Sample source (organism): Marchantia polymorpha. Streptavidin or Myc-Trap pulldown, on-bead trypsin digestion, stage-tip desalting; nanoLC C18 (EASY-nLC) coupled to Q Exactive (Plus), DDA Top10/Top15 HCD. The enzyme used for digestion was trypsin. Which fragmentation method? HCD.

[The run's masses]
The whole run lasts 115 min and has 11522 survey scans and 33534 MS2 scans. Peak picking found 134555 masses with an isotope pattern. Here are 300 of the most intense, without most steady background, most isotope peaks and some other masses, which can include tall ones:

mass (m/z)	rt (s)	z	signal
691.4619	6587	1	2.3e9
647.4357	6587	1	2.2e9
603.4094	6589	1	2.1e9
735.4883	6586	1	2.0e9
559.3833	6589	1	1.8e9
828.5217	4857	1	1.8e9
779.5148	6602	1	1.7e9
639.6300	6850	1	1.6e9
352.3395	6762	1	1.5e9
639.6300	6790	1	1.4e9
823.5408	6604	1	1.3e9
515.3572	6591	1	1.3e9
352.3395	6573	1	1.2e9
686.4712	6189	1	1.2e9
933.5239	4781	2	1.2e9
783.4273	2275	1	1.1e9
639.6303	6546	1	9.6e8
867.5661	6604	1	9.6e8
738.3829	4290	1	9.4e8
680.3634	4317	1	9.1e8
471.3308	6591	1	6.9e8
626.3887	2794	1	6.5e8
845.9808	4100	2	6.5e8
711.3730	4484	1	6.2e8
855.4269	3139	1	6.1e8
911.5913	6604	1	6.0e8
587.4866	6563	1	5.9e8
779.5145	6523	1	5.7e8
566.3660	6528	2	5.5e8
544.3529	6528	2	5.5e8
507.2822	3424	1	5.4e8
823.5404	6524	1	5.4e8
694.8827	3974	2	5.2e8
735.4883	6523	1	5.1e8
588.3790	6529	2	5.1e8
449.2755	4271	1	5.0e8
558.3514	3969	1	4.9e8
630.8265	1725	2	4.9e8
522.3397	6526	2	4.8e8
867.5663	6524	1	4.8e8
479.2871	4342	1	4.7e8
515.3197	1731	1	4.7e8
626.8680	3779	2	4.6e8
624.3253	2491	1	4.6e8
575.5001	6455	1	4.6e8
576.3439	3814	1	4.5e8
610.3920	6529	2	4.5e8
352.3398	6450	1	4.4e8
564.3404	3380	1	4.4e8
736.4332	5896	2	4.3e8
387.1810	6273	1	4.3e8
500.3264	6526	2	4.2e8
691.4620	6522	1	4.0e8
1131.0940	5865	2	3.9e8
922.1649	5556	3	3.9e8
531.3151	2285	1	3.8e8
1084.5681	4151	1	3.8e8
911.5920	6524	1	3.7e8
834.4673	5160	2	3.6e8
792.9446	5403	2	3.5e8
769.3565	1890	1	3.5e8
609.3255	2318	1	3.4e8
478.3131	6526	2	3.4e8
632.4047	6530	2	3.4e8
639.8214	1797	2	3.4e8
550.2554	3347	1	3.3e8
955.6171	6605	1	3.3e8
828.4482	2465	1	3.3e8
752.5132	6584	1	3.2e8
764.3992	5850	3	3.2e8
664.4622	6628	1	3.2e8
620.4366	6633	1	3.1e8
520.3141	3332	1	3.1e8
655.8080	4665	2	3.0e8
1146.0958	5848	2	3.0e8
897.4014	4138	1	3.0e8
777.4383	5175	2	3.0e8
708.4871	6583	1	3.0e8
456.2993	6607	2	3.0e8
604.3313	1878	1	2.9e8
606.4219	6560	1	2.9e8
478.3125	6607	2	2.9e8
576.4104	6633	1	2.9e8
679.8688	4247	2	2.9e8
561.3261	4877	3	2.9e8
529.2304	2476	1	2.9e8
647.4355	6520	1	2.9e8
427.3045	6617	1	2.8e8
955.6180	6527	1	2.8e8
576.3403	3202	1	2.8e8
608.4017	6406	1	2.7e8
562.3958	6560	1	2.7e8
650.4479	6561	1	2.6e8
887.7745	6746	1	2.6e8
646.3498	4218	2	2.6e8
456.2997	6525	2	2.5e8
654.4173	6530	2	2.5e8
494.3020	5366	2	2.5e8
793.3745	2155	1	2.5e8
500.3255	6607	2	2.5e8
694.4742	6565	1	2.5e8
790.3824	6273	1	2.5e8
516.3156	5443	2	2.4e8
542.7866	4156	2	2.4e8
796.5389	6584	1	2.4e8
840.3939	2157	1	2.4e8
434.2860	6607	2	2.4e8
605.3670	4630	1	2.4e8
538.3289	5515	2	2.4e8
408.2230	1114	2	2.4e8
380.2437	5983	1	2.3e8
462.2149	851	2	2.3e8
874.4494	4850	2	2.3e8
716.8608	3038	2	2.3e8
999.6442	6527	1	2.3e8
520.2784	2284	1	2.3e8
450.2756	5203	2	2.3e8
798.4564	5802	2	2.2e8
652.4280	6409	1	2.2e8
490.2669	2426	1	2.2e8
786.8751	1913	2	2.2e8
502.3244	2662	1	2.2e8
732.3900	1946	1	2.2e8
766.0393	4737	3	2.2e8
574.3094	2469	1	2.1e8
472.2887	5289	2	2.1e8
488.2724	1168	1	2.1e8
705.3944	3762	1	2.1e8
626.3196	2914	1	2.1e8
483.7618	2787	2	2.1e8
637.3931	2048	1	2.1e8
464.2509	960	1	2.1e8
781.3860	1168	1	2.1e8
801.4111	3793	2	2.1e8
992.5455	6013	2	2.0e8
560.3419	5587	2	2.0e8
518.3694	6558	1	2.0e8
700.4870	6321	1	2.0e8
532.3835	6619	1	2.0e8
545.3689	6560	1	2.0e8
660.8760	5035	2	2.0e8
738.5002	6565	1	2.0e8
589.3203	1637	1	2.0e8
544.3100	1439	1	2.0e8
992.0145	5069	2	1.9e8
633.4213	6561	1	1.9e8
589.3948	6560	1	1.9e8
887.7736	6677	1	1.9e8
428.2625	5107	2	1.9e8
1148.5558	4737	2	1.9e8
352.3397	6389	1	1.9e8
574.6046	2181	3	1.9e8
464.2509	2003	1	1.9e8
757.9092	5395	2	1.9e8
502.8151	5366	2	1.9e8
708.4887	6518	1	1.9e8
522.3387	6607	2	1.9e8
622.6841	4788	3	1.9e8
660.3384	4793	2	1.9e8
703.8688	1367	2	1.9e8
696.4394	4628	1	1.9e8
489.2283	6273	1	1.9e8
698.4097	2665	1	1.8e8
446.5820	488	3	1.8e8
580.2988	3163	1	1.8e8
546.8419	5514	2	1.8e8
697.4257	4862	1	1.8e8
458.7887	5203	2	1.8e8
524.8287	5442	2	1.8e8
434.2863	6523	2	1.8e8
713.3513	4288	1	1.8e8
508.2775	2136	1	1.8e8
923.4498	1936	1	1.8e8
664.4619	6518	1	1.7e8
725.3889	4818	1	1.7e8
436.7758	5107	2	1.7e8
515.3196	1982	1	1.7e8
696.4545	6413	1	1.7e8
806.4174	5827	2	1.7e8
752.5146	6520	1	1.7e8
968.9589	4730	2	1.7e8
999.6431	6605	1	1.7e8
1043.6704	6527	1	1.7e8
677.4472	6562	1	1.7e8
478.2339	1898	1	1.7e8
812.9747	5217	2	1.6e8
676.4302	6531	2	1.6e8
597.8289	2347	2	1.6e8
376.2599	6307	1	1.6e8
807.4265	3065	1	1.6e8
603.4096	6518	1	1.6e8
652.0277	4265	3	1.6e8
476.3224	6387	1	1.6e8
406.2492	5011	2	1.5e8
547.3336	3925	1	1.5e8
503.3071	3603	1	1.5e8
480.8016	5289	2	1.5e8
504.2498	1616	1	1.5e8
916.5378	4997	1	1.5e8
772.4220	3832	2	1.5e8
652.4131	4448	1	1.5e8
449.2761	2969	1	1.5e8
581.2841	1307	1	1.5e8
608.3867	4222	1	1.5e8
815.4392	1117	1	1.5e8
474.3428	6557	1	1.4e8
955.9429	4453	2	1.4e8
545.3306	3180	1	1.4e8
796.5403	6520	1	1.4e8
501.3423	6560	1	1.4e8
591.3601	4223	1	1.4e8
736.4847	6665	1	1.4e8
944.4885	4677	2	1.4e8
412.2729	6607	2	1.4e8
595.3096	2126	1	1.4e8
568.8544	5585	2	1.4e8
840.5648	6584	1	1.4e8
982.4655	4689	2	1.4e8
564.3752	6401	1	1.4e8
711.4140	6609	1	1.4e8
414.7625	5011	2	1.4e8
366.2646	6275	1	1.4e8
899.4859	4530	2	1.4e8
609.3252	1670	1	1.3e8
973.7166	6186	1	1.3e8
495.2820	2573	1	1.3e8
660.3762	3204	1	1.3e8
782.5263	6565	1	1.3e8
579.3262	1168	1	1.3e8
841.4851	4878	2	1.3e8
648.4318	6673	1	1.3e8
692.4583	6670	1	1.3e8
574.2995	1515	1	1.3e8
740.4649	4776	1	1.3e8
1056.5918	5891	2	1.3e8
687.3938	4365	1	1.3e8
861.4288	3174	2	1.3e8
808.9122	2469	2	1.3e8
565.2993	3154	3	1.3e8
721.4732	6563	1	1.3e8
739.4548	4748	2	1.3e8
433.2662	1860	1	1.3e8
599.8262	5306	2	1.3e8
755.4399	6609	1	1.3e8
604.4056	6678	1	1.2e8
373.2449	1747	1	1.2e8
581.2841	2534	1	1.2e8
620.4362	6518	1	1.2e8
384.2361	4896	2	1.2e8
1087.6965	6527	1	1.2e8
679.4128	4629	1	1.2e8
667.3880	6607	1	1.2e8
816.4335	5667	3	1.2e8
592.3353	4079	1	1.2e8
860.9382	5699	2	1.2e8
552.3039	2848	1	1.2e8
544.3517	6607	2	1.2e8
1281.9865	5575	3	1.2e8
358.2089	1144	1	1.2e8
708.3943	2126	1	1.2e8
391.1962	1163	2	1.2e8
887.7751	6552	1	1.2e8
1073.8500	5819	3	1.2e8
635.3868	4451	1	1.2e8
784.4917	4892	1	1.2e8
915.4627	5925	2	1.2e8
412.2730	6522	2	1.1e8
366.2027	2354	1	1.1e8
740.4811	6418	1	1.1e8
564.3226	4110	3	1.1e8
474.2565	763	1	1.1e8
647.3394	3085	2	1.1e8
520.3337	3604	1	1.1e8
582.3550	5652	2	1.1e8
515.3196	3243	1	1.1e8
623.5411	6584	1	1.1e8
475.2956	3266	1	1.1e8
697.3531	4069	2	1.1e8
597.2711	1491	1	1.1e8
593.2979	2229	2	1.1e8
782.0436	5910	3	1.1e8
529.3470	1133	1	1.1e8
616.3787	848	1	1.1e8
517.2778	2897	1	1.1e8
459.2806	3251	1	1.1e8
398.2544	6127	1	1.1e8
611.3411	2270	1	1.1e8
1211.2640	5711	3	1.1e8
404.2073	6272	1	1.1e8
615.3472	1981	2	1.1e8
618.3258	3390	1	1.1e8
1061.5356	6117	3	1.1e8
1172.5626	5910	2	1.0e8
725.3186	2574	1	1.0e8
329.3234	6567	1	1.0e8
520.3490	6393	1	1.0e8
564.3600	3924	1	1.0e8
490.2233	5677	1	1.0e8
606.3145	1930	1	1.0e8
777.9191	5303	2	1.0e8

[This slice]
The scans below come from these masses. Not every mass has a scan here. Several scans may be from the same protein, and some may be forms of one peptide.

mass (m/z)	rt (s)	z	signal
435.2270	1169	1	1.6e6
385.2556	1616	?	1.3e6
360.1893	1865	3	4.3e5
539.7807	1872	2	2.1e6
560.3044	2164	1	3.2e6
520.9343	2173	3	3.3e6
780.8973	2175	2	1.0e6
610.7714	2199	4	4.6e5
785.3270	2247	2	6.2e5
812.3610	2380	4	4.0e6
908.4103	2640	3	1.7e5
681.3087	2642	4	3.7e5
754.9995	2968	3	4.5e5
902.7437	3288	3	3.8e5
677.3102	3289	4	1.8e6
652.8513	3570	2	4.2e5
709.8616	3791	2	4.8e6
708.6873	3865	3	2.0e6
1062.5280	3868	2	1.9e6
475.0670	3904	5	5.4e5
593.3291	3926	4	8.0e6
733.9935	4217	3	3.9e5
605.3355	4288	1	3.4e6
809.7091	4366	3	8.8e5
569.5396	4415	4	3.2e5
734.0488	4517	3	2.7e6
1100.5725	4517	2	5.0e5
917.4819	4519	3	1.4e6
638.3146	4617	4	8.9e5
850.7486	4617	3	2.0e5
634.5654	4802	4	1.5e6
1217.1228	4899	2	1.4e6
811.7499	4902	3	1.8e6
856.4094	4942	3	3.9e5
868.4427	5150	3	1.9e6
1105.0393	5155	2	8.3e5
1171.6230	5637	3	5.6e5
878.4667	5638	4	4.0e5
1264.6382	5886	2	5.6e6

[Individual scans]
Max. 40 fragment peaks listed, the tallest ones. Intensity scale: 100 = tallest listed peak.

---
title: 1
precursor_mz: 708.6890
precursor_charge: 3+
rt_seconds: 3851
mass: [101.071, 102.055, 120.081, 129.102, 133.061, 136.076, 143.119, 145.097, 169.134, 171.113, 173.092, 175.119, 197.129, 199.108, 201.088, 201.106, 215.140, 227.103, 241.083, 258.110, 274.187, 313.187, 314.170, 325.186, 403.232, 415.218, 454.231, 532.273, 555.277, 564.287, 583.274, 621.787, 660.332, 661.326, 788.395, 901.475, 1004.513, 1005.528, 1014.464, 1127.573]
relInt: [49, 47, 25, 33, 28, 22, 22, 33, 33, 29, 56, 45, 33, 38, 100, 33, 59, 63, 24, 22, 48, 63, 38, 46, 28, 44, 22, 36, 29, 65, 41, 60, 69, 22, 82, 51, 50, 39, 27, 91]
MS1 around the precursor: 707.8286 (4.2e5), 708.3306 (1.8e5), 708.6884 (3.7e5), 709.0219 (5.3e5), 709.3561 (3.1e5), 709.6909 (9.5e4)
Rank 1: AEITPVQEEPEIQQEEVR
Confidence: near certain, 99%
Could also be: none close
From: Uncharacterized protein (AXG93_441s1190, A0A176W2S6)
Ion assignments:
101.071 → Imm-Q
102.055 → Imm-E
169.134 → PV-CO internal
171.113 → TP-CO internal
173.092 → a2
175.119 → y1
197.129 → PV internal
199.108 → TP internal
201.088 → b2
215.140 → IT internal
227.103 → EP internal
258.110 → QE internal
274.187 → y2
314.170 → b3
325.186 → PVQ internal
403.232 → y3
415.218 → b4
454.231 → PVQE internal
532.273 → y4
555.277 → y9-H2O++
564.287 → y9++
583.274 → PVQEE internal
660.332 → y5
788.395 → y6
901.475 → y7
1127.573 → y9

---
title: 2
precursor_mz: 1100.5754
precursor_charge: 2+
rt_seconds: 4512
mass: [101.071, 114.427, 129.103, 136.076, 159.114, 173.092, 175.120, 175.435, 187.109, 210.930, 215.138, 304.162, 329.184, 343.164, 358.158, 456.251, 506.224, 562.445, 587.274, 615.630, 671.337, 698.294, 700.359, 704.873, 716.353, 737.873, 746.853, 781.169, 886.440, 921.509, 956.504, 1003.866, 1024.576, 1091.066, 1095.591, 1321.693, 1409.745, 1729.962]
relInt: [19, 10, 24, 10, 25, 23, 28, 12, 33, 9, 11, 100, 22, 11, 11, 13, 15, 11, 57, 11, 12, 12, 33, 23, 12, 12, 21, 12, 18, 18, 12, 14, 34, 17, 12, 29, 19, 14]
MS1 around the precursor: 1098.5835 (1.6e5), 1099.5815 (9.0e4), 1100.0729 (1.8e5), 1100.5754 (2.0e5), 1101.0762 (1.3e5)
Rank 1: SVVSGFVDSPEAPKVLPADER selected as M+1
Confidence: very likely, 90%
Could also be: none close
From: Uncharacterized protein (AXG93_441s1190, A0A176W2S6)
Ion assignments:
159.114 → a2
175.120 → y1
187.109 → b2
304.162 → y2
587.274 → y5
700.359 → y6
704.873 → y13++
1024.576 → y9
1091.066 → precursor-H2O++
1321.693 → y12

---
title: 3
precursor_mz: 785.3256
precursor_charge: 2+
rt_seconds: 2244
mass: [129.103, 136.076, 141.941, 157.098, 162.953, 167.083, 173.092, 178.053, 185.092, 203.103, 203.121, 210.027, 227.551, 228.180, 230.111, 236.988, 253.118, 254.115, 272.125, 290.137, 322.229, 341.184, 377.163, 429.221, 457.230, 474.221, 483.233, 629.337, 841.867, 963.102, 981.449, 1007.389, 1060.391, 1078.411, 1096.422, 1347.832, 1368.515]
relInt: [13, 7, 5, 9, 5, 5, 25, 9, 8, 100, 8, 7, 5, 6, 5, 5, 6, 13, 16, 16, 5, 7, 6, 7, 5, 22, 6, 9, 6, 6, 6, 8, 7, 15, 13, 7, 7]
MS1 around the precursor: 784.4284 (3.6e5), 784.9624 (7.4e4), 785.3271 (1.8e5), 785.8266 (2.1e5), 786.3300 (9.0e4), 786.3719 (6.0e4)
Rank 1: YSFSHNDSSAPSSPS
Confidence: very likely, 90%
Could also be: none close
From: Uncharacterized protein (AXG93_441s1190, A0A176W2S6)
Ion assignments:
136.076 → Imm-Y
185.092 → y2-H2O
203.103 → y2
272.125 → y3-H2O
290.137 → y3
377.163 → y4
474.221 → y5
1007.389 → b9-H2O
1078.411 → b10-H2O
1096.422 → b10

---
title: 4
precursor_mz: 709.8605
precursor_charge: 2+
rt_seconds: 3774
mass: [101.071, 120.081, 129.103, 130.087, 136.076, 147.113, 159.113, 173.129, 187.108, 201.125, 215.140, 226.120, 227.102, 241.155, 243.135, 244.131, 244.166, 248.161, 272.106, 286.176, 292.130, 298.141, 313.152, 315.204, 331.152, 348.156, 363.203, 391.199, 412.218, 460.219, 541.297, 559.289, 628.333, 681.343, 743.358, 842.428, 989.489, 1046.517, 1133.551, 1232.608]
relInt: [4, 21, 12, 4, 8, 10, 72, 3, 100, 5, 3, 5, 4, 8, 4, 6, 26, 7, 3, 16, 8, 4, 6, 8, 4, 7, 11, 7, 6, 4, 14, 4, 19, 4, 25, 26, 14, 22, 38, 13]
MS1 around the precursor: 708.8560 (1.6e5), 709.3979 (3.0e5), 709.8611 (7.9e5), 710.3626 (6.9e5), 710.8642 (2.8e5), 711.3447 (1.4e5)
Rank 1: SVVSGFVDSPEAPK
Confidence: near certain, 99%
Could also be: none close
From: Uncharacterized protein (AXG93_441s1190, A0A176W2S6)
Ion assignments:
120.081 → Imm-F
129.103 → y1-H2O
130.087 → y1-NH3
147.113 → y1
159.113 → a2
187.108 → b2
226.120 → VSG-H2O internal
227.102 → PE internal
244.131 → VSG internal
244.166 → y2
286.176 → b3
292.130 → SGF internal
298.141 → PEA internal
315.204 → y3
391.199 → VSGF internal
412.218 → b5-H2O
541.297 → y5
559.289 → b6-H2O
628.333 → y6
743.358 → y7
842.428 → y8
989.489 → y9
1046.517 → y10
1133.551 → y11
1232.608 → y12

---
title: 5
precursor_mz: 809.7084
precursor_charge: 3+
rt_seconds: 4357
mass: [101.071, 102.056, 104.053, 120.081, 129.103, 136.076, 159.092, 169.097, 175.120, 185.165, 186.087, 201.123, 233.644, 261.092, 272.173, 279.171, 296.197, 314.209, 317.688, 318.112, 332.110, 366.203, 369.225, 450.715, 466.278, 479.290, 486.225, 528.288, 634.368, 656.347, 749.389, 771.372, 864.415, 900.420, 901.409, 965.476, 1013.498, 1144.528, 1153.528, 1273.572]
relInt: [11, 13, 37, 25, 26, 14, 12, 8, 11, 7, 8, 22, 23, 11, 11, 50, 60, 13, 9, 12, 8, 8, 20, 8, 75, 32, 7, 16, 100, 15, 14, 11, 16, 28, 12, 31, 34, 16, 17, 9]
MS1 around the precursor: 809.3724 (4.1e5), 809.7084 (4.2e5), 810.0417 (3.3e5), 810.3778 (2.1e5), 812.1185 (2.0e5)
Rank 1: SRNAVQDELMEGMTDDPAPPPR selected as M+1
Confidence: near certain, 99%
Could also be: none close
From: Uncharacterized protein (AXG93_441s1190, A0A176W2S6)
Ion assignments:
101.071 → Imm-Q
102.056 → Imm-E
104.053 → Imm-M
169.097 → PA internal
175.120 → y1
186.087 → NA internal
233.644 → y4++
261.092 → ME internal
272.173 → y2
317.688 → y6++
318.112 → MEG internal
332.110 → TDD internal
369.225 → y3
450.715 → b8++
466.278 → y4
528.288 → b5
634.368 → y6
656.347 → b6
749.389 → y7
771.372 → b7
864.415 → y8
900.420 → b8
965.476 → y9
1013.498 → b9
1144.528 → b10
1153.528 → y11
1273.572 → b11

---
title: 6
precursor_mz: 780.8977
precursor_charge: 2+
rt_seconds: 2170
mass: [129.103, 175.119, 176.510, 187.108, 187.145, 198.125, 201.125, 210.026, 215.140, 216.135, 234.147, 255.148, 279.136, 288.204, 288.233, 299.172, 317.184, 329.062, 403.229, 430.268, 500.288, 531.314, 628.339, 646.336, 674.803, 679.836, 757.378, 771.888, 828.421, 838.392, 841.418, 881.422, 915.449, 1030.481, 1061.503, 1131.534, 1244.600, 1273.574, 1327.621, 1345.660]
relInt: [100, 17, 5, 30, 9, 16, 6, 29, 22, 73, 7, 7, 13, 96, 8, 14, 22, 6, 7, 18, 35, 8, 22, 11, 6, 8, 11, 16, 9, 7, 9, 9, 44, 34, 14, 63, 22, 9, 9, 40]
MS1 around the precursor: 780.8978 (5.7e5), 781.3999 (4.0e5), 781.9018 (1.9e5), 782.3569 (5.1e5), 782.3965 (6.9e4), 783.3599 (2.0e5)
Rank 1: SKTLTDSAEQPDLR
Confidence: near certain, 99%
Could also be: none close
From: Uncharacterized protein (AXG93_441s1190, A0A176W2S6)
Ion assignments:
175.119 → y1
187.145 → TL-CO internal
198.125 → b2-H2O
215.140 → TL internal
216.135 → b2
288.204 → y2
299.172 → b3-H2O
317.184 → b3
403.229 → y3
430.268 → b4
500.288 → y4
531.314 → b5
628.339 → y5
646.336 → b6
757.378 → y6
771.888 → precursor-H2O++
828.421 → y7
915.449 → y8
1030.481 → y9
1061.503 → b10
1131.534 → y10
1244.600 → y11
1273.574 → b12
1345.660 → y12

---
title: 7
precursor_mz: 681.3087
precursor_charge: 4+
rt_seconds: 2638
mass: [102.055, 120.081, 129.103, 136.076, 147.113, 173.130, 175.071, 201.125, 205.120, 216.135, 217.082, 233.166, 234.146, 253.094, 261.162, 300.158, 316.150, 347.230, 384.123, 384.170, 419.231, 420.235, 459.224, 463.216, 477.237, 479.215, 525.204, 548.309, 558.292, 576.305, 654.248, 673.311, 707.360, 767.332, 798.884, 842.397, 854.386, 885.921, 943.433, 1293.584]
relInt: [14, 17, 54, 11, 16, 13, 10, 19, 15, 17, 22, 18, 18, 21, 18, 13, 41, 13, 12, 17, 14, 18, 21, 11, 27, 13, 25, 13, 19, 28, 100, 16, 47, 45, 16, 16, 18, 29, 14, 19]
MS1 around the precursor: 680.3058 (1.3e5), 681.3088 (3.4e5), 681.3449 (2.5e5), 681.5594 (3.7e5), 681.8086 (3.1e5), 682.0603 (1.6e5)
Rank 1: DHSNAELADSSSSKPDNLM[Oxidation]GSTDLSK
Confidence: very likely, 90%
Could also be: none close
From: Uncharacterized protein (AXG93_441s1190, A0A176W2S6)
Ion assignments:
102.055 → Imm-E
129.103 → y1-H2O
147.113 → y1
173.130 → LS-CO internal
175.071 → SS internal
201.125 → LS internal
216.135 → y2-H2O
217.082 → TD internal
234.146 → y2
253.094 → b2
300.158 → LAD internal
316.150 → DLS internal
347.230 → y3
384.170 → b7++
525.204 → b5
654.248 → b6
707.360 → y7
767.332 → b7
854.386 → y8
1293.584 → y12

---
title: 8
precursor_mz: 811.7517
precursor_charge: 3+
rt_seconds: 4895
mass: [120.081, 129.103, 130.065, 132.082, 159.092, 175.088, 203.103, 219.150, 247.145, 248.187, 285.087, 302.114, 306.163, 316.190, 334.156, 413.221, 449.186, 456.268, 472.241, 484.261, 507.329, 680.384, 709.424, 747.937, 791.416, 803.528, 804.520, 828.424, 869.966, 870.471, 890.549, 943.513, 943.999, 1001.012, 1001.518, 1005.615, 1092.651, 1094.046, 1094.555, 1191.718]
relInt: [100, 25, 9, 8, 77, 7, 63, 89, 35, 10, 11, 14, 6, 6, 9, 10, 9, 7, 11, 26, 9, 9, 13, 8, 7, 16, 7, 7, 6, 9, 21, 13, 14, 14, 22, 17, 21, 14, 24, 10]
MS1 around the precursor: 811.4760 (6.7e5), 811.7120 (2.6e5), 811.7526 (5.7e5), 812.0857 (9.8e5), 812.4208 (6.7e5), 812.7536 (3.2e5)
Rank 1: VFWDFDETTTVSPAKPKPALPS
Confidence: near certain, 99%
Could also be: none close
From: Uncharacterized protein (AXG93_441s1190, A0A176W2S6)
Ion assignments:
120.081 → Imm-F
159.092 → Imm-W
203.103 → y2
219.150 → a2
247.145 → b2
302.114 → WD internal
306.163 → FW-CO internal
316.190 → y3
334.156 → FW internal
449.186 → FWD internal
507.329 → PKPAL internal
709.424 → y7
747.937 → y15++
869.966 → y17++
870.471 → y17++ iso1
890.549 → y9-H2O
943.513 → y18++
1001.012 → y19++
1001.518 → y19++ iso1
1005.615 → y10
1092.651 → y11
1094.046 → y20++
1094.555 → y20++ iso1
1191.718 → y12

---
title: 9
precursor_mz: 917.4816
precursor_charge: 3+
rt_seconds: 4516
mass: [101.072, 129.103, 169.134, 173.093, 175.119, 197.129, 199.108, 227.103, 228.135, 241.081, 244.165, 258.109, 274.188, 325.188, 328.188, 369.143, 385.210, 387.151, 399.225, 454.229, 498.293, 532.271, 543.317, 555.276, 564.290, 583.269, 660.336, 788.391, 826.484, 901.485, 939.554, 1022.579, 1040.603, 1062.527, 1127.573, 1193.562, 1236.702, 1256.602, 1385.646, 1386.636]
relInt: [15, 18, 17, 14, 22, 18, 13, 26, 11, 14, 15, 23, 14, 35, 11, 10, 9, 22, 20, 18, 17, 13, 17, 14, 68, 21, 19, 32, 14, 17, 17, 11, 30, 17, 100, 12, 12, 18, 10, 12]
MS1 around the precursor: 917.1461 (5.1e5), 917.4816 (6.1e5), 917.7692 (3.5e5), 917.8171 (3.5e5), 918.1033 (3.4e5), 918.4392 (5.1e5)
Rank 1: VDIAVKAEITPVQEEPEIQQEEVR selected as M+1
Confidence: near certain, 99%
Could also be: none close
From: Uncharacterized protein (AXG93_441s1190, A0A176W2S6)
Ion assignments:
101.072 → Imm-Q
169.134 → PV-CO internal
175.119 → y1
197.129 → PV internal
199.108 → TP internal
227.103 → EP internal
228.135 → VQ internal
258.109 → QE internal
274.188 → y2
325.188 → PVQ internal
328.188 → b3
369.143 → QEE-H2O internal
387.151 → QEE internal
399.225 → b4
454.229 → PVQE internal
498.293 → b5
532.271 → y4
555.276 → y9-H2O++
564.290 → y9++
583.269 → PVQEE internal
660.336 → y5
788.391 → y6
901.485 → y7
939.554 → b9
1022.579 → b10-H2O
1040.603 → b10
1062.527 → y18++
1127.573 → y9
1256.602 → y10
1385.646 → y11

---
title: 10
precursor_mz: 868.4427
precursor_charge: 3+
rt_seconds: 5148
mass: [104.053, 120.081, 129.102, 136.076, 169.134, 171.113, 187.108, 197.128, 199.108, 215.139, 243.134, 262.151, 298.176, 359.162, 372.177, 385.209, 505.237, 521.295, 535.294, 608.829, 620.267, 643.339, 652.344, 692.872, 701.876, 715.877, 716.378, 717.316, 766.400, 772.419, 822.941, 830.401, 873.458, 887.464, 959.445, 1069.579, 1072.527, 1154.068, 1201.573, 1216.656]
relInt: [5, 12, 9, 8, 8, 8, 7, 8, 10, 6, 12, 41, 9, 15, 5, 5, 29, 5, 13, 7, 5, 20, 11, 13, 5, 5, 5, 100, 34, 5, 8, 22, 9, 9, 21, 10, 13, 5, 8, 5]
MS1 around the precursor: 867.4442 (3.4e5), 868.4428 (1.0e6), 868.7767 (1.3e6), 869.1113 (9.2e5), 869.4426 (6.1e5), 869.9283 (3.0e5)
Rank 1: TPVSGFRQPVFSVELEIPDAGDSR
Confidence: near certain, 99%
Could also be: none close
From: Uncharacterized protein (AXG93_441s1190, A0A176W2S6)
Ion assignments:
120.081 → Imm-F
169.134 → PV-CO internal
171.113 → a2
187.108 → VS internal
197.128 → PV internal
199.108 → b2
215.139 → EL-CO internal
243.134 → EL internal
262.151 → y2
298.176 → b3
359.162 → y7++
372.177 → ELE internal
385.209 → b4
505.237 → y5
535.294 → b10++
608.829 → b11++
620.267 → y6
643.339 → b12-H2O++
652.344 → b12++
692.872 → b13-H2O++
701.876 → b13++
717.316 → y7
766.400 → b14++
822.941 → b15++
830.401 → y8
873.458 → b8
887.464 → b16++
959.445 → y9
1069.579 → b10
1072.527 → y10
1201.573 → y11
1216.656 → b11

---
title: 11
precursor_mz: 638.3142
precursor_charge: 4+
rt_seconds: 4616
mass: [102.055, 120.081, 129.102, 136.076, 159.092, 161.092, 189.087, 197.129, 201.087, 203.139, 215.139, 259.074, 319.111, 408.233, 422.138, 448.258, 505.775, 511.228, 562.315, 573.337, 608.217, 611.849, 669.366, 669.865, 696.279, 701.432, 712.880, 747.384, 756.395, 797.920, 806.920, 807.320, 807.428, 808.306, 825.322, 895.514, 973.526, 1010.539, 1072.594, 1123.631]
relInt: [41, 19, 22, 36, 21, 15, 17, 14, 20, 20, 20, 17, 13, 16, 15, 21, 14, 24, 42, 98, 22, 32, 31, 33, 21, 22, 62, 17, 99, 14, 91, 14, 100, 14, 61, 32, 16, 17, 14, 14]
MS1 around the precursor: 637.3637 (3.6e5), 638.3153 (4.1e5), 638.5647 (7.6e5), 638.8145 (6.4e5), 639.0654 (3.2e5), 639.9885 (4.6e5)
Rank 1: QM[Oxidation]YWAEITSSDVLDGHKPITSR
Confidence: near certain, 99%
Could also be: none close
From: Uncharacterized protein (AXG93_441s1190, A0A176W2S6)
Ion assignments:
102.055 → Imm-E
136.076 → Imm-Y
159.092 → Imm-W
161.092 → TS-CO internal
189.087 → TS internal
197.129 → IT-H2O internal
201.087 → AE internal
215.139 → IT internal
259.074 → b2-NH3
408.233 → y11+++
422.138 → b3-NH3
448.258 → y8++
505.775 → y9++
562.315 → y10++
573.337 → y5
608.217 → b4-NH3
611.849 → y11++
669.366 → y12++
669.865 → y12++ iso1
696.279 → b5
701.432 → y6
712.880 → y13++
747.384 → y14-H2O++
756.395 → y14++
797.920 → y15-H2O++
806.920 → y15++
807.320 → b6-H2O
807.428 → y15++ iso1
808.306 → b6-NH3
825.322 → b6
895.514 → y8
1010.539 → y9
1123.631 → y10

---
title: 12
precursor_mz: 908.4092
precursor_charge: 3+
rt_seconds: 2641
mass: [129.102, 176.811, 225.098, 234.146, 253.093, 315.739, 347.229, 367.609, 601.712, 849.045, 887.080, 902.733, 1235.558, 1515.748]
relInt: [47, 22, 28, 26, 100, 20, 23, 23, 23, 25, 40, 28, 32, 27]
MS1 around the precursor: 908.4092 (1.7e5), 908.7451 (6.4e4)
Rank 1: DHSNAELADSSSSKPDNLM[Oxidation]GSTDLSK selected as M+1
Confidence: toss-up, 60%
Could also be: another sequence or form - toss-up, 40%
From: Uncharacterized protein (AXG93_441s1190, A0A176W2S6), if the peptide is right
Ion assignments:
129.102 → y1-H2O
225.098 → a2
234.146 → y2
253.093 → b2
347.229 → y3
1235.558 → y24++

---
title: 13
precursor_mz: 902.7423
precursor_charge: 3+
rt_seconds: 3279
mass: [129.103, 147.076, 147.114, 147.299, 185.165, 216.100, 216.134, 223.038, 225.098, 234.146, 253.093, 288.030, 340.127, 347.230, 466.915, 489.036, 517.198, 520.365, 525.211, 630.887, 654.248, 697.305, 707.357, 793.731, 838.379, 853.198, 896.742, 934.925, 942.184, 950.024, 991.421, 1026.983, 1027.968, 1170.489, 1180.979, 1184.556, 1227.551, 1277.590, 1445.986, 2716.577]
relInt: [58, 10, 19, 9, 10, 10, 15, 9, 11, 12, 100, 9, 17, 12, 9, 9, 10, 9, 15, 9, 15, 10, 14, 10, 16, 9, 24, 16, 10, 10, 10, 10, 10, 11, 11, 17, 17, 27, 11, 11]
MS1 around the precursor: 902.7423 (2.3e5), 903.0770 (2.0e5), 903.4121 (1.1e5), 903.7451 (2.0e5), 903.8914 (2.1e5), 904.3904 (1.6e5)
Compared with scan 7, the neutral mass is about 16.00 Da lighter. Shared peaks include that scan's b2, b5, b6, y1, y2, y3 and y7. Moved by the same mass: that scan's y12 to 1277.590.
Rank 1: DHSNAELADSSSSKPDNLMGSTDLSK
Confidence: very likely, 90%
Could also be: none close
From: Uncharacterized protein (AXG93_441s1190, A0A176W2S6)
Ion assignments:
129.103 → y1-H2O
147.114 → y1
216.134 → y2-H2O
225.098 → a2
234.146 → y2
253.093 → b2
340.127 → b3
347.230 → y3
525.211 → b5
654.248 → b6
707.357 → y7
838.379 → b8
896.742 → precursor-H2O+++
934.925 → b18++
991.421 → b19-H2O++
1026.983 → y20++
1227.551 → y24++
1277.590 → y12

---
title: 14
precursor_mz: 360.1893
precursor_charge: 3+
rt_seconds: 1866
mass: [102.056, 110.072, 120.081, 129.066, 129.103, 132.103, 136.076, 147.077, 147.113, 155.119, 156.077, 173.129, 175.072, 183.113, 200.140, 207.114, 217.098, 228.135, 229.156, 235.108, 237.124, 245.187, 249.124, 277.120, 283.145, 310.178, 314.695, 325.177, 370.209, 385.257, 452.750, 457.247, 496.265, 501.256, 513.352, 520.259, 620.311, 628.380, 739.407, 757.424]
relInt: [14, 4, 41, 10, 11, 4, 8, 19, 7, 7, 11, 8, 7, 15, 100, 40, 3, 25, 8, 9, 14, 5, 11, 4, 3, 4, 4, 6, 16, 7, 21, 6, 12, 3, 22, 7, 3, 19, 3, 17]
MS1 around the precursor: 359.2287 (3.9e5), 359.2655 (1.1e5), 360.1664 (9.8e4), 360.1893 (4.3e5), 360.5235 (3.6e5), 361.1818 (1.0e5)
Rank 1: SSFEDKRPL
Confidence: near certain, 99%
Could also be: none close
From: Uncharacterized protein (AXG93_441s1190, A0A176W2S6)
Ion assignments:
102.056 → Imm-E
120.081 → Imm-F
132.103 → y1
147.077 → a2
175.072 → b2
229.156 → y2
314.695 → y5++
370.209 → y6-H2O++
385.257 → y3
452.750 → y7++
496.265 → y8++
513.352 → y4
628.380 → y5
739.407 → y6-H2O
757.424 → y6

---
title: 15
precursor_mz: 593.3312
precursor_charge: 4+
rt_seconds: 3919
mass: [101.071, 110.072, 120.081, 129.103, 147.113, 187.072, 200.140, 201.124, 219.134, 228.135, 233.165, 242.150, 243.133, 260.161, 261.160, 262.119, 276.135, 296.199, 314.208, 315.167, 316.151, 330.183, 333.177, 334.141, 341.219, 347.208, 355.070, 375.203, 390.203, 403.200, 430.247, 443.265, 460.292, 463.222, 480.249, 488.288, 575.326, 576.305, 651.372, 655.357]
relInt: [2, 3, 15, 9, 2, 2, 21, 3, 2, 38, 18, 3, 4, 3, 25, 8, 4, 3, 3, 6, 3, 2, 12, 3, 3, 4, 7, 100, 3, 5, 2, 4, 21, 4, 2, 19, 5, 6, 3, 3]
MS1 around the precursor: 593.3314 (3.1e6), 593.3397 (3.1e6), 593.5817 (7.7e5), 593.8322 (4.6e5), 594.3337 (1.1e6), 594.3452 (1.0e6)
Rank 1: KPSSMPIEAKPTIVVHPQPWK
Confidence: toss-up, 60%
Could also be: another sequence or form - toss-up, 40%
From: Uncharacterized protein (AXG93_441s1190, A0A176W2S6), if the peptide is right
Ion assignments:
101.071 → Imm-Q
110.072 → Imm-H
129.103 → y1-H2O
147.113 → y1
430.247 → y3
651.372 → y11++
655.357 → y5

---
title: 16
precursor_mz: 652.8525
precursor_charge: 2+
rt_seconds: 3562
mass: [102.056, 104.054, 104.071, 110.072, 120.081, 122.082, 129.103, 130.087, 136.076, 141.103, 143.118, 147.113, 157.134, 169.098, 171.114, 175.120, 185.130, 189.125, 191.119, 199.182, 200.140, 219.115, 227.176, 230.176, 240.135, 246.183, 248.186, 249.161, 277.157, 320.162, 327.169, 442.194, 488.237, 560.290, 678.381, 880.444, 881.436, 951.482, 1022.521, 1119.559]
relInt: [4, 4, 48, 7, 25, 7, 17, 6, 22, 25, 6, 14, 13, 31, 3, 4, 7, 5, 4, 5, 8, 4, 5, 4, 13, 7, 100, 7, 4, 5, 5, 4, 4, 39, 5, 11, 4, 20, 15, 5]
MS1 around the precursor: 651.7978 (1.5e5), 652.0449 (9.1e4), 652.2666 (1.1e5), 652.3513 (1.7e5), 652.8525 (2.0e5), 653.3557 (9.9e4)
Rank 1: IAPAASDGFEVVK selected as M+1
Confidence: near certain, 99%
Could also be: none close
From: Uncharacterized protein (AXG93_441s1190, A0A176W2S6)
Ion assignments:
102.056 → Imm-E
120.081 → Imm-F
129.103 → y1-H2O
130.087 → y1-NH3
147.113 → y1
157.134 → a2
185.130 → b2
240.135 → APA internal
246.183 → y2
327.169 → PAAS internal
442.194 → PAASD internal
560.290 → y11++
678.381 → y6
880.444 → y8
951.482 → y9
1022.521 → y10
1119.559 → y11

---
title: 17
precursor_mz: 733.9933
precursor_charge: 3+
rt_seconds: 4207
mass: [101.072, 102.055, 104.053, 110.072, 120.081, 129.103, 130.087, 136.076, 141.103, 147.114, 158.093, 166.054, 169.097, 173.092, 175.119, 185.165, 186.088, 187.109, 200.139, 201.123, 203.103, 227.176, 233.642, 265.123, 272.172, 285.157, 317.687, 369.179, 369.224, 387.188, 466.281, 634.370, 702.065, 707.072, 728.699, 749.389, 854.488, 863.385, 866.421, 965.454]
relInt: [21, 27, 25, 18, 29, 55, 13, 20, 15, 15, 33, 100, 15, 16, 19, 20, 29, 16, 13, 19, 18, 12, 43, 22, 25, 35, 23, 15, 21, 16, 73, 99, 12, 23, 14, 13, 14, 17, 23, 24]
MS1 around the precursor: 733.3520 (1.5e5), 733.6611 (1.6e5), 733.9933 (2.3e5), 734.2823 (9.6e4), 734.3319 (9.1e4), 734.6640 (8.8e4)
Rank 1: NAVQDELMEGM[Oxidation]TDDPAPPPR selected as M+1
Confidence: toss-up, 45%
Could also be: NAVQDELM[Oxidation]EGMTDDPAPPPR selected as M+1 - toss-up, 40%; another sequence or form - long shot, 15%
These differ only in where the modification sits.
From: Uncharacterized protein (AXG93_441s1190, A0A176W2S6)
Ion assignments (top candidate):
101.072 → Imm-Q
102.055 → Imm-E
104.053 → Imm-M
141.103 → PA-CO internal
158.093 → a2
169.097 → PA internal
175.119 → y1
186.088 → b2
233.642 → y4++
272.172 → y2
285.157 → b3
317.687 → y6++
369.224 → y3
466.281 → y4
634.370 → y6
749.389 → y7
965.454 → y9

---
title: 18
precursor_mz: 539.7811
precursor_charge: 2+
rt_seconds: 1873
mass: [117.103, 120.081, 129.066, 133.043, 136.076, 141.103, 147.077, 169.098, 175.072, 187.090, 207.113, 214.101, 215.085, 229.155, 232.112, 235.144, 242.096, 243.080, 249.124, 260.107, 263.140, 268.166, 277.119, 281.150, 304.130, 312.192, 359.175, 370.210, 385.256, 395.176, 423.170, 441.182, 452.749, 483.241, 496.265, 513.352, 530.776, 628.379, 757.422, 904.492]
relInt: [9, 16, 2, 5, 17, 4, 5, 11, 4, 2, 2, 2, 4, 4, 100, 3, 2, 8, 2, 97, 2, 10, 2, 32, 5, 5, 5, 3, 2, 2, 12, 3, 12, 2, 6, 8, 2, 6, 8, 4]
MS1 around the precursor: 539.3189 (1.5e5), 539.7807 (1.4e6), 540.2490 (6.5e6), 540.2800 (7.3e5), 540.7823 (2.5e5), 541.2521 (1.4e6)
The same neutral mass as scan 14, at another charge and at about the same time. Recurring here: scan 14's b2, y2, y3, y4, y5, y6, y7++ and y8++.
Rank 1: SSFEDKRPL
Confidence: near certain, 99%
Could also be: none close
From: Uncharacterized protein (AXG93_441s1190, A0A176W2S6)
Ion assignments:
120.081 → Imm-F
147.077 → a2
175.072 → b2
229.155 → y2
304.130 → b3-H2O
370.210 → y6-H2O++
385.256 → y3
452.749 → y7++
496.265 → y8++
513.352 → y4
530.776 → precursor-H2O++
628.379 → y5
757.422 → y6
904.492 → y7

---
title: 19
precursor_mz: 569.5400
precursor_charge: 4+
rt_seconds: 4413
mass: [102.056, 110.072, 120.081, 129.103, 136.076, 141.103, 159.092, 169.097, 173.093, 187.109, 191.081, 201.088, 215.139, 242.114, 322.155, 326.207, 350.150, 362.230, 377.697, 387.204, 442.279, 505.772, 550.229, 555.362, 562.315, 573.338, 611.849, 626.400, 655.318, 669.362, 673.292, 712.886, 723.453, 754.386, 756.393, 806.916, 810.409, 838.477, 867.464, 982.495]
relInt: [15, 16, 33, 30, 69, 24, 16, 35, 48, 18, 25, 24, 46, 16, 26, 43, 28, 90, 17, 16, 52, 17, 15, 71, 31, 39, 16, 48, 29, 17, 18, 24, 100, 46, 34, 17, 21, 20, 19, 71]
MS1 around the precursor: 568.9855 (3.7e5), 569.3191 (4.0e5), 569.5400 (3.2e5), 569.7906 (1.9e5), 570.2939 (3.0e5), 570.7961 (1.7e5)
Relative to scan 11, this peptide measures about 275.10 Da lighter. Recurring here: that scan's y5, y9++, y10++, y11++, y12++, y14++ and y15++. Shifted by that mass: scan 11's b6 to 550.229 (b4 here).
Rank 1: YWAEITSSDVLDGHKPITSR
Confidence: near certain, 99%
Could also be: none close
From: Uncharacterized protein (AXG93_441s1190, A0A176W2S6)
Ion assignments:
102.056 → Imm-E
110.072 → Imm-H
136.076 → Imm-Y
159.092 → Imm-W
322.155 → a2
350.150 → b2
505.772 → y9++
550.229 → b4
562.315 → y10++
573.338 → y5
611.849 → y11++
669.362 → y12++
756.393 → y14++
806.916 → y15++

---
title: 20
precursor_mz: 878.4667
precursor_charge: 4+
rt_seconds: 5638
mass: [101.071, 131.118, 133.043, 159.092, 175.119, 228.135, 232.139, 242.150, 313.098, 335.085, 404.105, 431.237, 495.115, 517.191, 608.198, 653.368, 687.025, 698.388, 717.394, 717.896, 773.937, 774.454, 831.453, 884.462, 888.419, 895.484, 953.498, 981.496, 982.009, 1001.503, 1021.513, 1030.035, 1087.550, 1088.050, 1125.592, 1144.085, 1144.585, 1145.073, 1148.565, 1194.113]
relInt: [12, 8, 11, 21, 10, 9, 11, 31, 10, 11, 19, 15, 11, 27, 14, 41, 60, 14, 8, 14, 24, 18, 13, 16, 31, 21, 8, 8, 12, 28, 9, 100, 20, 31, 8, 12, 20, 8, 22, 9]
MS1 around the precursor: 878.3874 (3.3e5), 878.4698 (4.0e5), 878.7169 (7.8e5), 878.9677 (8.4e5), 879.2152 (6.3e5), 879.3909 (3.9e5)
Rank 1: IQTVQQWLQVIDPGDQDLQGPIEEGPRPVVR
Confidence: very likely, 90%
Could also be: none close
From: Uncharacterized protein (AXG93_441s1190, A0A176W2S6)
Ion assignments:
101.071 → Imm-Q
159.092 → Imm-W
175.119 → y1
228.135 → VQ internal
242.150 → b2
653.368 → y12++
687.025 → y19+++
698.388 → b6
717.394 → y13++
717.896 → y13++ iso1
773.937 → y14++
831.453 → y15++
884.462 → b7
895.484 → y16++
981.496 → y18++
1021.513 → y19-NH3++
1030.035 → y19++
1087.550 → y20++
1088.050 → y20++ iso1
1125.592 → b9
1144.085 → y21++
1144.585 → y21++ iso1

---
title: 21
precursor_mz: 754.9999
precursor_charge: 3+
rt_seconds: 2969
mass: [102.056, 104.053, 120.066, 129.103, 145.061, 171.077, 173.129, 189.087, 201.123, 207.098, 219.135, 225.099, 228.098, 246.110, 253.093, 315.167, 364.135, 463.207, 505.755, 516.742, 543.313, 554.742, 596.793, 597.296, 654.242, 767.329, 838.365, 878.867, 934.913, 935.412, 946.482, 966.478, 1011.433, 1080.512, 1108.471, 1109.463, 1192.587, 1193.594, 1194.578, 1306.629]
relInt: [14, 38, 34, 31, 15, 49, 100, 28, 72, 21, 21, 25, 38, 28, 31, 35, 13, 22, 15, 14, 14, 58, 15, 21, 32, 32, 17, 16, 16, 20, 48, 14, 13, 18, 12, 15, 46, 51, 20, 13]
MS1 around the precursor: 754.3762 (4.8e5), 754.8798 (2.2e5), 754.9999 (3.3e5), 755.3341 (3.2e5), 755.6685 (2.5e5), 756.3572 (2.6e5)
Against scan 13, this peptide measures about 443.23 Da lighter. Shared peaks include scan 13's b2, b6, b8 and b18++.
Rank 1: DHSNAELADSSSSKPDNLMGST
Confidence: very likely, 90%
Could also be: none close
From: Uncharacterized protein (AXG93_441s1190, A0A176W2S6)
Ion assignments:
102.056 → y1-H2O
104.053 → Imm-M
120.066 → y1
189.087 → y2-H2O
207.098 → y2
225.099 → a2
246.110 → y3-H2O
253.093 → b2
516.742 → y10-NH3++
654.242 → b6
767.329 → b7
838.365 → b8
934.913 → b18++
935.412 → b18++ iso1
1109.463 → b11-H2O

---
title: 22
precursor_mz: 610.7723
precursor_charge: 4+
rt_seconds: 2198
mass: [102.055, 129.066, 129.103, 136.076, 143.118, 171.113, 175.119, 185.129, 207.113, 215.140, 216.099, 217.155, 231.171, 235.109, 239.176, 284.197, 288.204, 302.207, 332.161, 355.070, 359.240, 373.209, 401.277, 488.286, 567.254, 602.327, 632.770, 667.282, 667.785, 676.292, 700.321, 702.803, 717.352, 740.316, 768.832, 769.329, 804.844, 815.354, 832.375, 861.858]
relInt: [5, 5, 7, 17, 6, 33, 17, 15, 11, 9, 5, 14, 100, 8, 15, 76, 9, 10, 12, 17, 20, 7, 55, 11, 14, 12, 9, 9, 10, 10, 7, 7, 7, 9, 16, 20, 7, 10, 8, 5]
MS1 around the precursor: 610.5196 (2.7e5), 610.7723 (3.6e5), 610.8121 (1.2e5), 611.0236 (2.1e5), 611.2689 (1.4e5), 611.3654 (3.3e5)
Rank 1: SDRPEGPEHQMSAGGADDNEALR selected as M+1
Confidence: near certain, 99%
Could also be: none close
From: Uncharacterized protein (AXG93_441s1190, A0A176W2S6)
Ion assignments:
102.055 → Imm-E
175.119 → y1
216.099 → SAG internal
288.204 → y2
359.240 → y3
488.286 → y4
567.254 → b10++
602.327 → y5
632.770 → b11++
667.282 → b12-H2O++
667.785 → b12-NH3++
676.292 → b12++
700.321 → y6-NH3
702.803 → b13-H2O++
717.352 → y6
740.316 → b14++
768.832 → b15++
769.329 → b15++ iso1
815.354 → y7-NH3
832.375 → y7
861.858 → b17++

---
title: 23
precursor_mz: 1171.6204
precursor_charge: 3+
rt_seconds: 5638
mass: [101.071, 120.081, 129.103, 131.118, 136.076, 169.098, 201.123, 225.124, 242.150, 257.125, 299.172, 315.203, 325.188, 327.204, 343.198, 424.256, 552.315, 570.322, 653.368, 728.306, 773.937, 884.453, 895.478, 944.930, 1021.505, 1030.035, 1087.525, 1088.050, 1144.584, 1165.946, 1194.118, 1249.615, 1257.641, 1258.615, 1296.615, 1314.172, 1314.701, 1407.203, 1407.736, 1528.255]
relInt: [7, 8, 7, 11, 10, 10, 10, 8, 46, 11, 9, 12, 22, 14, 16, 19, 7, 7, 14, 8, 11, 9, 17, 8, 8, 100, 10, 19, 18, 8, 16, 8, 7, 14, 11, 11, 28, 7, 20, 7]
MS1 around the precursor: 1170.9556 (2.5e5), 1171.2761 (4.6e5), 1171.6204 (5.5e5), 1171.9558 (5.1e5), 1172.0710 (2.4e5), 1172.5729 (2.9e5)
Rank 1: IQTVQQWLQVIDPGDQDLQGPIEEGPRPVVR selected as M+2
Confidence: very likely, 90%
Could also be: none close
From: Uncharacterized protein (AXG93_441s1190, A0A176W2S6)
Ion assignments:
101.071 → Imm-Q
201.123 → TV internal
225.124 → b2-NH3
242.150 → b2
257.125 → QQ internal
299.172 → LQG internal
315.203 → a3
325.188 → b3-H2O
343.198 → b3
424.256 → b4-H2O
552.315 → b5-H2O
570.322 → b5
653.368 → y12++
773.937 → y14++
884.453 → b7
895.478 → y16++
1021.505 → y19-NH3++
1030.035 → y19++
1087.525 → y20++
1257.641 → y23++
1314.172 → y24++

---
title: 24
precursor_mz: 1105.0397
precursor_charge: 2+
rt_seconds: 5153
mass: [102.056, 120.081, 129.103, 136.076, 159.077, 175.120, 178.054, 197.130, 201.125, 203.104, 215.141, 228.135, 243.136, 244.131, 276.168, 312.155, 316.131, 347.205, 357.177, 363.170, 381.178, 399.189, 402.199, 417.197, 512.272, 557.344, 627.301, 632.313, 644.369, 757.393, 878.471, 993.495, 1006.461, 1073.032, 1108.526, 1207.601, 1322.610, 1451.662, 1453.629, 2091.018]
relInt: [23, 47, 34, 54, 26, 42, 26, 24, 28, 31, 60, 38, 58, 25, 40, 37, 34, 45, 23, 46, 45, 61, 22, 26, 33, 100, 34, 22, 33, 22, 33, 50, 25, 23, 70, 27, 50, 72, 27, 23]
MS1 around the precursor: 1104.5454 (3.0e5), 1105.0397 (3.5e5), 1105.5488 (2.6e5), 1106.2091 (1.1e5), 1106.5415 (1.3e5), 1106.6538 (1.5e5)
Rank 1: EISSLNIEDVDDSFSPIATR selected as M+1
Confidence: near certain, 99%
Could also be: none close
From: Uncharacterized protein (AXG93_441s1190, A0A176W2S6)
Ion assignments:
102.056 → a1
120.081 → Imm-F
175.120 → y1
201.125 → IS internal
215.141 → a2
228.135 → LN internal
243.136 → b2
276.168 → y2
312.155 → b3-H2O
347.205 → y3
357.177 → NIE internal
399.189 → b4-H2O
402.199 → SSLN internal
417.197 → b4
512.272 → b5-H2O
557.344 → y5
627.301 → b6-NH3
644.369 → y6
878.471 → y8
993.495 → y9
1108.526 → y10
1207.601 → y11
1322.610 → y12
1451.662 → y13

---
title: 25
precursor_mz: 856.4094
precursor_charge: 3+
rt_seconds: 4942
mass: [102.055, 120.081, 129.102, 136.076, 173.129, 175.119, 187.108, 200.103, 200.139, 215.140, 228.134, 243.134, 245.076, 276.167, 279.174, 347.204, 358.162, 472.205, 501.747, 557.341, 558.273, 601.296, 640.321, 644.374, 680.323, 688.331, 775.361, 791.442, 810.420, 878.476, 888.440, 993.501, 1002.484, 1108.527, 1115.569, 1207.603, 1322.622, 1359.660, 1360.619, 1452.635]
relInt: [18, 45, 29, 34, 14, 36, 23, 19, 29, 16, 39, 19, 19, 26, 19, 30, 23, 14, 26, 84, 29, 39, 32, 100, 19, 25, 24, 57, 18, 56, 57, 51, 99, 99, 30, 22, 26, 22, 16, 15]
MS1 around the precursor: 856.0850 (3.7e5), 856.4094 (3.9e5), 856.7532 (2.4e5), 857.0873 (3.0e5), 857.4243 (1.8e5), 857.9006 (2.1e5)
Rank 1: SDREISSLNIEDVDDSFSPIATR selected as M+1
Confidence: very likely, 90%
Could also be: none close
From: Uncharacterized protein (AXG93_441s1190, A0A176W2S6)
Ion assignments:
102.055 → Imm-E
120.081 → Imm-F
175.119 → y1
200.139 → LN-CO internal
215.140 → EI-CO internal
228.134 → LN internal
243.134 → EI internal
245.076 → ED internal
276.167 → y2
279.174 → y5++
347.204 → y3
358.162 → IED internal
472.205 → NIED internal
501.747 → b9++
557.341 → y5
601.296 → b5
644.374 → y6
680.323 → b12++
688.331 → b6
775.361 → b7
791.442 → y7
878.476 → y8
888.440 → b8
993.501 → y9
1002.484 → b9
1108.527 → y10
1115.569 → b10
1207.603 → y11
1322.622 → y12

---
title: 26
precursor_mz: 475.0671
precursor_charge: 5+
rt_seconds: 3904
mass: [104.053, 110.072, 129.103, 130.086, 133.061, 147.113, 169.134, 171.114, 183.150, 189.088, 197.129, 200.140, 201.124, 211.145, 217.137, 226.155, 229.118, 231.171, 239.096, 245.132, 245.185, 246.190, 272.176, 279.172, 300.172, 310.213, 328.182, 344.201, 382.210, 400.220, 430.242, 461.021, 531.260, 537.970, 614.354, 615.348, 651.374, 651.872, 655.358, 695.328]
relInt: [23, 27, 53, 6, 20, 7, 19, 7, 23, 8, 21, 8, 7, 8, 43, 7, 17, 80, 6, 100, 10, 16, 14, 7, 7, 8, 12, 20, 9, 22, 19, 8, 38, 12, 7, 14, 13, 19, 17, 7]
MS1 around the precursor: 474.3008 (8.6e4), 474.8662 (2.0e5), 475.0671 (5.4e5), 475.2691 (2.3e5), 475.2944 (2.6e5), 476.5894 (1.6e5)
Rank 1: KPSSMPIEAKPTIVVHPQPWK selected as M+1
Confidence: very likely, 90%
Could also be: none close
From: Uncharacterized protein (AXG93_441s1190, A0A176W2S6)
Ion assignments:
104.053 → Imm-M
110.072 → Imm-H
129.103 → y1-H2O
130.086 → y1-NH3
147.113 → y1
226.155 → b2
328.182 → y5++
382.210 → b4-H2O
400.220 → b4
430.242 → y3
531.260 → b5
651.374 → y11++
651.872 → y11++ iso1
655.358 → y5

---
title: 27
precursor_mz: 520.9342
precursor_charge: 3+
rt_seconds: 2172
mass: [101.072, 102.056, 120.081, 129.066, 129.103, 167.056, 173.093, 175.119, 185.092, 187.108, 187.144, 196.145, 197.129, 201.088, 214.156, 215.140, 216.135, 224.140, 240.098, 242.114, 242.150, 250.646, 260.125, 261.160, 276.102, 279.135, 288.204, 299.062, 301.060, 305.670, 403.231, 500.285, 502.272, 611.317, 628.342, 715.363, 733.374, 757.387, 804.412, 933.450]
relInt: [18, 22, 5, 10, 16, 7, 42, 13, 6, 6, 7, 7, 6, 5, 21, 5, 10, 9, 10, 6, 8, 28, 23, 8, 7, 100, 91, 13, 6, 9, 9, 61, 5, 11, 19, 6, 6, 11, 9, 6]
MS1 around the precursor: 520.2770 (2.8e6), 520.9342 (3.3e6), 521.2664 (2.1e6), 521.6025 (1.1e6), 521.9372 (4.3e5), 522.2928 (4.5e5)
Same neutral mass as scan 6, at another charge and at about the same time. The peaks in common include that scan's b2, y1, y2, y3, y4, y5 and y6.
Rank 1: SKTLTDSAEQPDLR
Confidence: near certain, 99%
Could also be: none close
From: Uncharacterized protein (AXG93_441s1190, A0A176W2S6)
Ion assignments:
101.072 → Imm-Q
102.056 → Imm-E
173.093 → AE-CO internal
175.119 → y1
187.144 → TL-CO internal
197.129 → TL-H2O internal
201.088 → AE internal
215.140 → TL internal
216.135 → b2
250.646 → y4++
288.204 → y2
305.670 → y5-H2O++
403.231 → y3
500.285 → y4
611.317 → y5-NH3
628.342 → y5
715.363 → b7-H2O
733.374 → b7
757.387 → y6
804.412 → b8
933.450 → b9

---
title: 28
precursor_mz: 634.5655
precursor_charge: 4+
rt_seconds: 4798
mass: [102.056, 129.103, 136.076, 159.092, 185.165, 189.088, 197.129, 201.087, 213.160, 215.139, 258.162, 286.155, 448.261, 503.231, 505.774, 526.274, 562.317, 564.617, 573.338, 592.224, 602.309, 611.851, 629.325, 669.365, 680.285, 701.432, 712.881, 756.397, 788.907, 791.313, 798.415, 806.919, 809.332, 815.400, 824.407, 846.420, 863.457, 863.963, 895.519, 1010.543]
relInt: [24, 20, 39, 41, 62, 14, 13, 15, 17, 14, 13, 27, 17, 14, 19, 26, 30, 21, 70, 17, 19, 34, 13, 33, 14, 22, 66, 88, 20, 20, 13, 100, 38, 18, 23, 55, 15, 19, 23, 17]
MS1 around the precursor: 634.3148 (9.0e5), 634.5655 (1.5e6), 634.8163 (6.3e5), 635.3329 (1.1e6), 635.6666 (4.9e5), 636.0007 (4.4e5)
Rank 1: QMYWAEITSSDVLDGHKPITSR selected as M+1
Confidence: near certain, 99%
Could also be: none close
From: Uncharacterized protein (AXG93_441s1190, A0A176W2S6)
Ion assignments:
102.056 → Imm-E
136.076 → Imm-Y
159.092 → Imm-W
185.165 → VL-CO internal
189.088 → TS internal
197.129 → IT-H2O internal
201.087 → AE internal
213.160 → VL internal
215.139 → IT internal
448.261 → y8++
505.774 → y9++
562.317 → y10++
573.338 → y5
592.224 → b4-NH3
611.851 → y11++
669.365 → y12++
680.285 → b5
701.432 → y6
712.881 → y13++
756.397 → y14++
798.415 → y15-NH3++
806.919 → y15++
809.332 → b6
863.457 → y16++
863.963 → y16++ iso1
895.519 → y8
1010.543 → y9

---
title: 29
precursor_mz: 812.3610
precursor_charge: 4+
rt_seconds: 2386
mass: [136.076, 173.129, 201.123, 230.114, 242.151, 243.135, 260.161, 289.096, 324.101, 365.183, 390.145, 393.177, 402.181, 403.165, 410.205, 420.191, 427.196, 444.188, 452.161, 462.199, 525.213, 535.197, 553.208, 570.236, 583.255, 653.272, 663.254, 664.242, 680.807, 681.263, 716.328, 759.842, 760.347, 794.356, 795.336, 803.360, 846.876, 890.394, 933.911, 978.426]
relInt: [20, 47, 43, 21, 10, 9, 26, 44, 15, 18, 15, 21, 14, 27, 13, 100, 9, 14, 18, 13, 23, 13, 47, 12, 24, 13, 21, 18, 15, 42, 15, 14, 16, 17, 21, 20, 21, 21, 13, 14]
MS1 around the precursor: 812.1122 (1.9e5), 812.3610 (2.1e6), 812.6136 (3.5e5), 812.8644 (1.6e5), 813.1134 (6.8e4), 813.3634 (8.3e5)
Rank 1: SILGDNKSESSSSSSSSSSAGDDSDIDRGTPGR selected as M+1
Confidence: toss-up, 45%
Could also be: SILGDN[Deamidated]KSESSSSSSSSSSAGDDSDIDRGTPGR - toss-up, 40%
A deamidated peptide is hard to tell from a heavier isotope of the unmodified one.
From: Uncharacterized protein (AXG93_441s1190, A0A176W2S6)
Ion assignments (top candidate):
173.129 → a2
201.123 → b2
680.807 → y13++
716.328 → y14++
759.842 → y15++
760.347 → y15++ iso1
794.356 → y16-H2O++
803.360 → y16++
846.876 → y17++
890.394 → y18++
933.911 → y19++

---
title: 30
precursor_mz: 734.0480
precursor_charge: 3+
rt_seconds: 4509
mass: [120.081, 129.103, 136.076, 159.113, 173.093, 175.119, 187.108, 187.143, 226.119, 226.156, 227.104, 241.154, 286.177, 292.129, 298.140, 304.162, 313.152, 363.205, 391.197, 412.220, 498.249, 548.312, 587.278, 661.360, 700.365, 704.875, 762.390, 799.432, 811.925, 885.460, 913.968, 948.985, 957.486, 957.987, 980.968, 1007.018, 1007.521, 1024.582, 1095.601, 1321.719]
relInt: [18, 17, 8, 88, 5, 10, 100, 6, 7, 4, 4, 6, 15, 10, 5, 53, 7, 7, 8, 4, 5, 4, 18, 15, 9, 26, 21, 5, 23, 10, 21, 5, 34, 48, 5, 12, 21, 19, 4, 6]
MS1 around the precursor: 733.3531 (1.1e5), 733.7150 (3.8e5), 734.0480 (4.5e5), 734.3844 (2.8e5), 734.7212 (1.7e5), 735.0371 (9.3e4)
Rank 1: SVVSGFVDSPEAPKVLPADER selected as M+1
Confidence: near certain, 99%
Could also be: none close
From: Uncharacterized protein (AXG93_441s1190, A0A176W2S6)
Ion assignments:
120.081 → Imm-F
159.113 → a2
175.119 → y1
187.108 → b2
226.156 → PK internal
227.104 → PE internal
286.177 → b3
292.129 → SGF internal
298.140 → PEA internal
304.162 → y2
391.197 → VSGF internal
412.220 → b5-H2O
548.312 → y10++
587.278 → y5
661.360 → y12++
700.365 → y6
704.875 → y13++
762.390 → y14++
799.432 → y7
811.925 → y15++
885.460 → y16++
913.968 → y17++
957.486 → y18++
957.987 → y18++ iso1
1007.018 → y19++
1007.521 → y19++ iso1
1024.582 → y9
1321.719 → y12

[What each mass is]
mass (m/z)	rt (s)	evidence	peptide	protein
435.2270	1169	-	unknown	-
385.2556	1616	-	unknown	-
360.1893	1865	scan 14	SSFEDKRPL	Uncharacterized protein (A0A176W2S6)
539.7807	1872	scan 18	SSFEDKRPL	Uncharacterized protein (A0A176W2S6)
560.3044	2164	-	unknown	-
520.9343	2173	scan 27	SKTLTDSAEQPDLR	Uncharacterized protein (A0A176W2S6)
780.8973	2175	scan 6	SKTLTDSAEQPDLR	Uncharacterized protein (A0A176W2S6)
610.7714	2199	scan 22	SDRPEGPEHQMSAGGADDNEALR selected as M+1	Uncharacterized protein (A0A176W2S6)
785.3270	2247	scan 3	YSFSHNDSSAPSSPS	Uncharacterized protein (A0A176W2S6)
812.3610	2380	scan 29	SILGDNKSESSSSSSSSSSAGDDSDIDRGTPGR selected as M+1 (uncertain)	Uncharacterized protein (A0A176W2S6)
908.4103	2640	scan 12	DHSNAELADSSSSKPDNLM[Oxidation]GSTDLSK selected as M+1 (uncertain)	Uncharacterized protein (A0A176W2S6), if the peptide is right
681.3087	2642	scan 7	DHSNAELADSSSSKPDNLM[Oxidation]GSTDLSK	Uncharacterized protein (A0A176W2S6)
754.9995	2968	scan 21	DHSNAELADSSSSKPDNLMGST	Uncharacterized protein (A0A176W2S6)
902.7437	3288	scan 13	DHSNAELADSSSSKPDNLMGSTDLSK	Uncharacterized protein (A0A176W2S6)
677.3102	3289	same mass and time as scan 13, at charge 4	DHSNAELADSSSSKPDNLMGSTDLSK	Uncharacterized protein (A0A176W2S6)
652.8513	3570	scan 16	IAPAASDGFEVVK selected as M+1	Uncharacterized protein (A0A176W2S6)
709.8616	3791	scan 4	SVVSGFVDSPEAPK	Uncharacterized protein (A0A176W2S6)
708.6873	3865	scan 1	AEITPVQEEPEIQQEEVR	Uncharacterized protein (A0A176W2S6)
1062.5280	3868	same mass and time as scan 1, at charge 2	AEITPVQEEPEIQQEEVR	Uncharacterized protein (A0A176W2S6)
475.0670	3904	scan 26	KPSSMPIEAKPTIVVHPQPWK selected as M+1	Uncharacterized protein (A0A176W2S6)
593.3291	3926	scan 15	KPSSMPIEAKPTIVVHPQPWK (uncertain)	Uncharacterized protein (A0A176W2S6), if the peptide is right
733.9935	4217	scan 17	NAVQDELMEGM[Oxidation]TDDPAPPPR selected as M+1 (site uncertain)	Uncharacterized protein (A0A176W2S6)
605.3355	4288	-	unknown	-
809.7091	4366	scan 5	SRNAVQDELMEGMTDDPAPPPR selected as M+1	Uncharacterized protein (A0A176W2S6)
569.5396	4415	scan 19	YWAEITSSDVLDGHKPITSR	Uncharacterized protein (A0A176W2S6)
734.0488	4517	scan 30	SVVSGFVDSPEAPKVLPADER selected as M+1	Uncharacterized protein (A0A176W2S6)
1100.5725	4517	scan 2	SVVSGFVDSPEAPKVLPADER selected as M+1	Uncharacterized protein (A0A176W2S6)
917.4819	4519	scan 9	VDIAVKAEITPVQEEPEIQQEEVR selected as M+1	Uncharacterized protein (A0A176W2S6)
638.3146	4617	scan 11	QM[Oxidation]YWAEITSSDVLDGHKPITSR	Uncharacterized protein (A0A176W2S6)
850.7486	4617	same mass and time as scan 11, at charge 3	QM[Oxidation]YWAEITSSDVLDGHKPITSR	Uncharacterized protein (A0A176W2S6)
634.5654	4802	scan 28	QMYWAEITSSDVLDGHKPITSR selected as M+1	Uncharacterized protein (A0A176W2S6)
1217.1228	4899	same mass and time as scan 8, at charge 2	VFWDFDETTTVSPAKPKPALPS	Uncharacterized protein (A0A176W2S6)
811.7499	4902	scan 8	VFWDFDETTTVSPAKPKPALPS	Uncharacterized protein (A0A176W2S6)
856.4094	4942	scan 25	SDREISSLNIEDVDDSFSPIATR selected as M+1	Uncharacterized protein (A0A176W2S6)
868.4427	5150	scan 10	TPVSGFRQPVFSVELEIPDAGDSR	Uncharacterized protein (A0A176W2S6)
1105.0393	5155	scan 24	EISSLNIEDVDDSFSPIATR selected as M+1	Uncharacterized protein (A0A176W2S6)
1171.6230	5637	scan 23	IQTVQQWLQVIDPGDQDLQGPIEEGPRPVVR selected as M+2	Uncharacterized protein (A0A176W2S6)
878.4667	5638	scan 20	IQTVQQWLQVIDPGDQDLQGPIEEGPRPVVR	Uncharacterized protein (A0A176W2S6)
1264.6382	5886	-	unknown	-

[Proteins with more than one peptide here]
- Scans 1, 2, 3, 4, 5, 6, 7, 8, 9, 10, 11, 13, 14, 16, 17, 18, 19, 20, 21, 22, 23, 24, 25, 26, 27, 28, 29 and 30: 22 peptides of Uncharacterized protein (AXG93_441s1190, A0A176W2S6). These scans cover residues 17-31, 117-147, 281-303, 415-463, 489-521, 528-551, 566-587, 653-683, 1136-1159, 1176-1210, 1317-1337, 1354-1375 and 1714-1726 of its 1893 residues. Scans 12 and 15 may belong here too.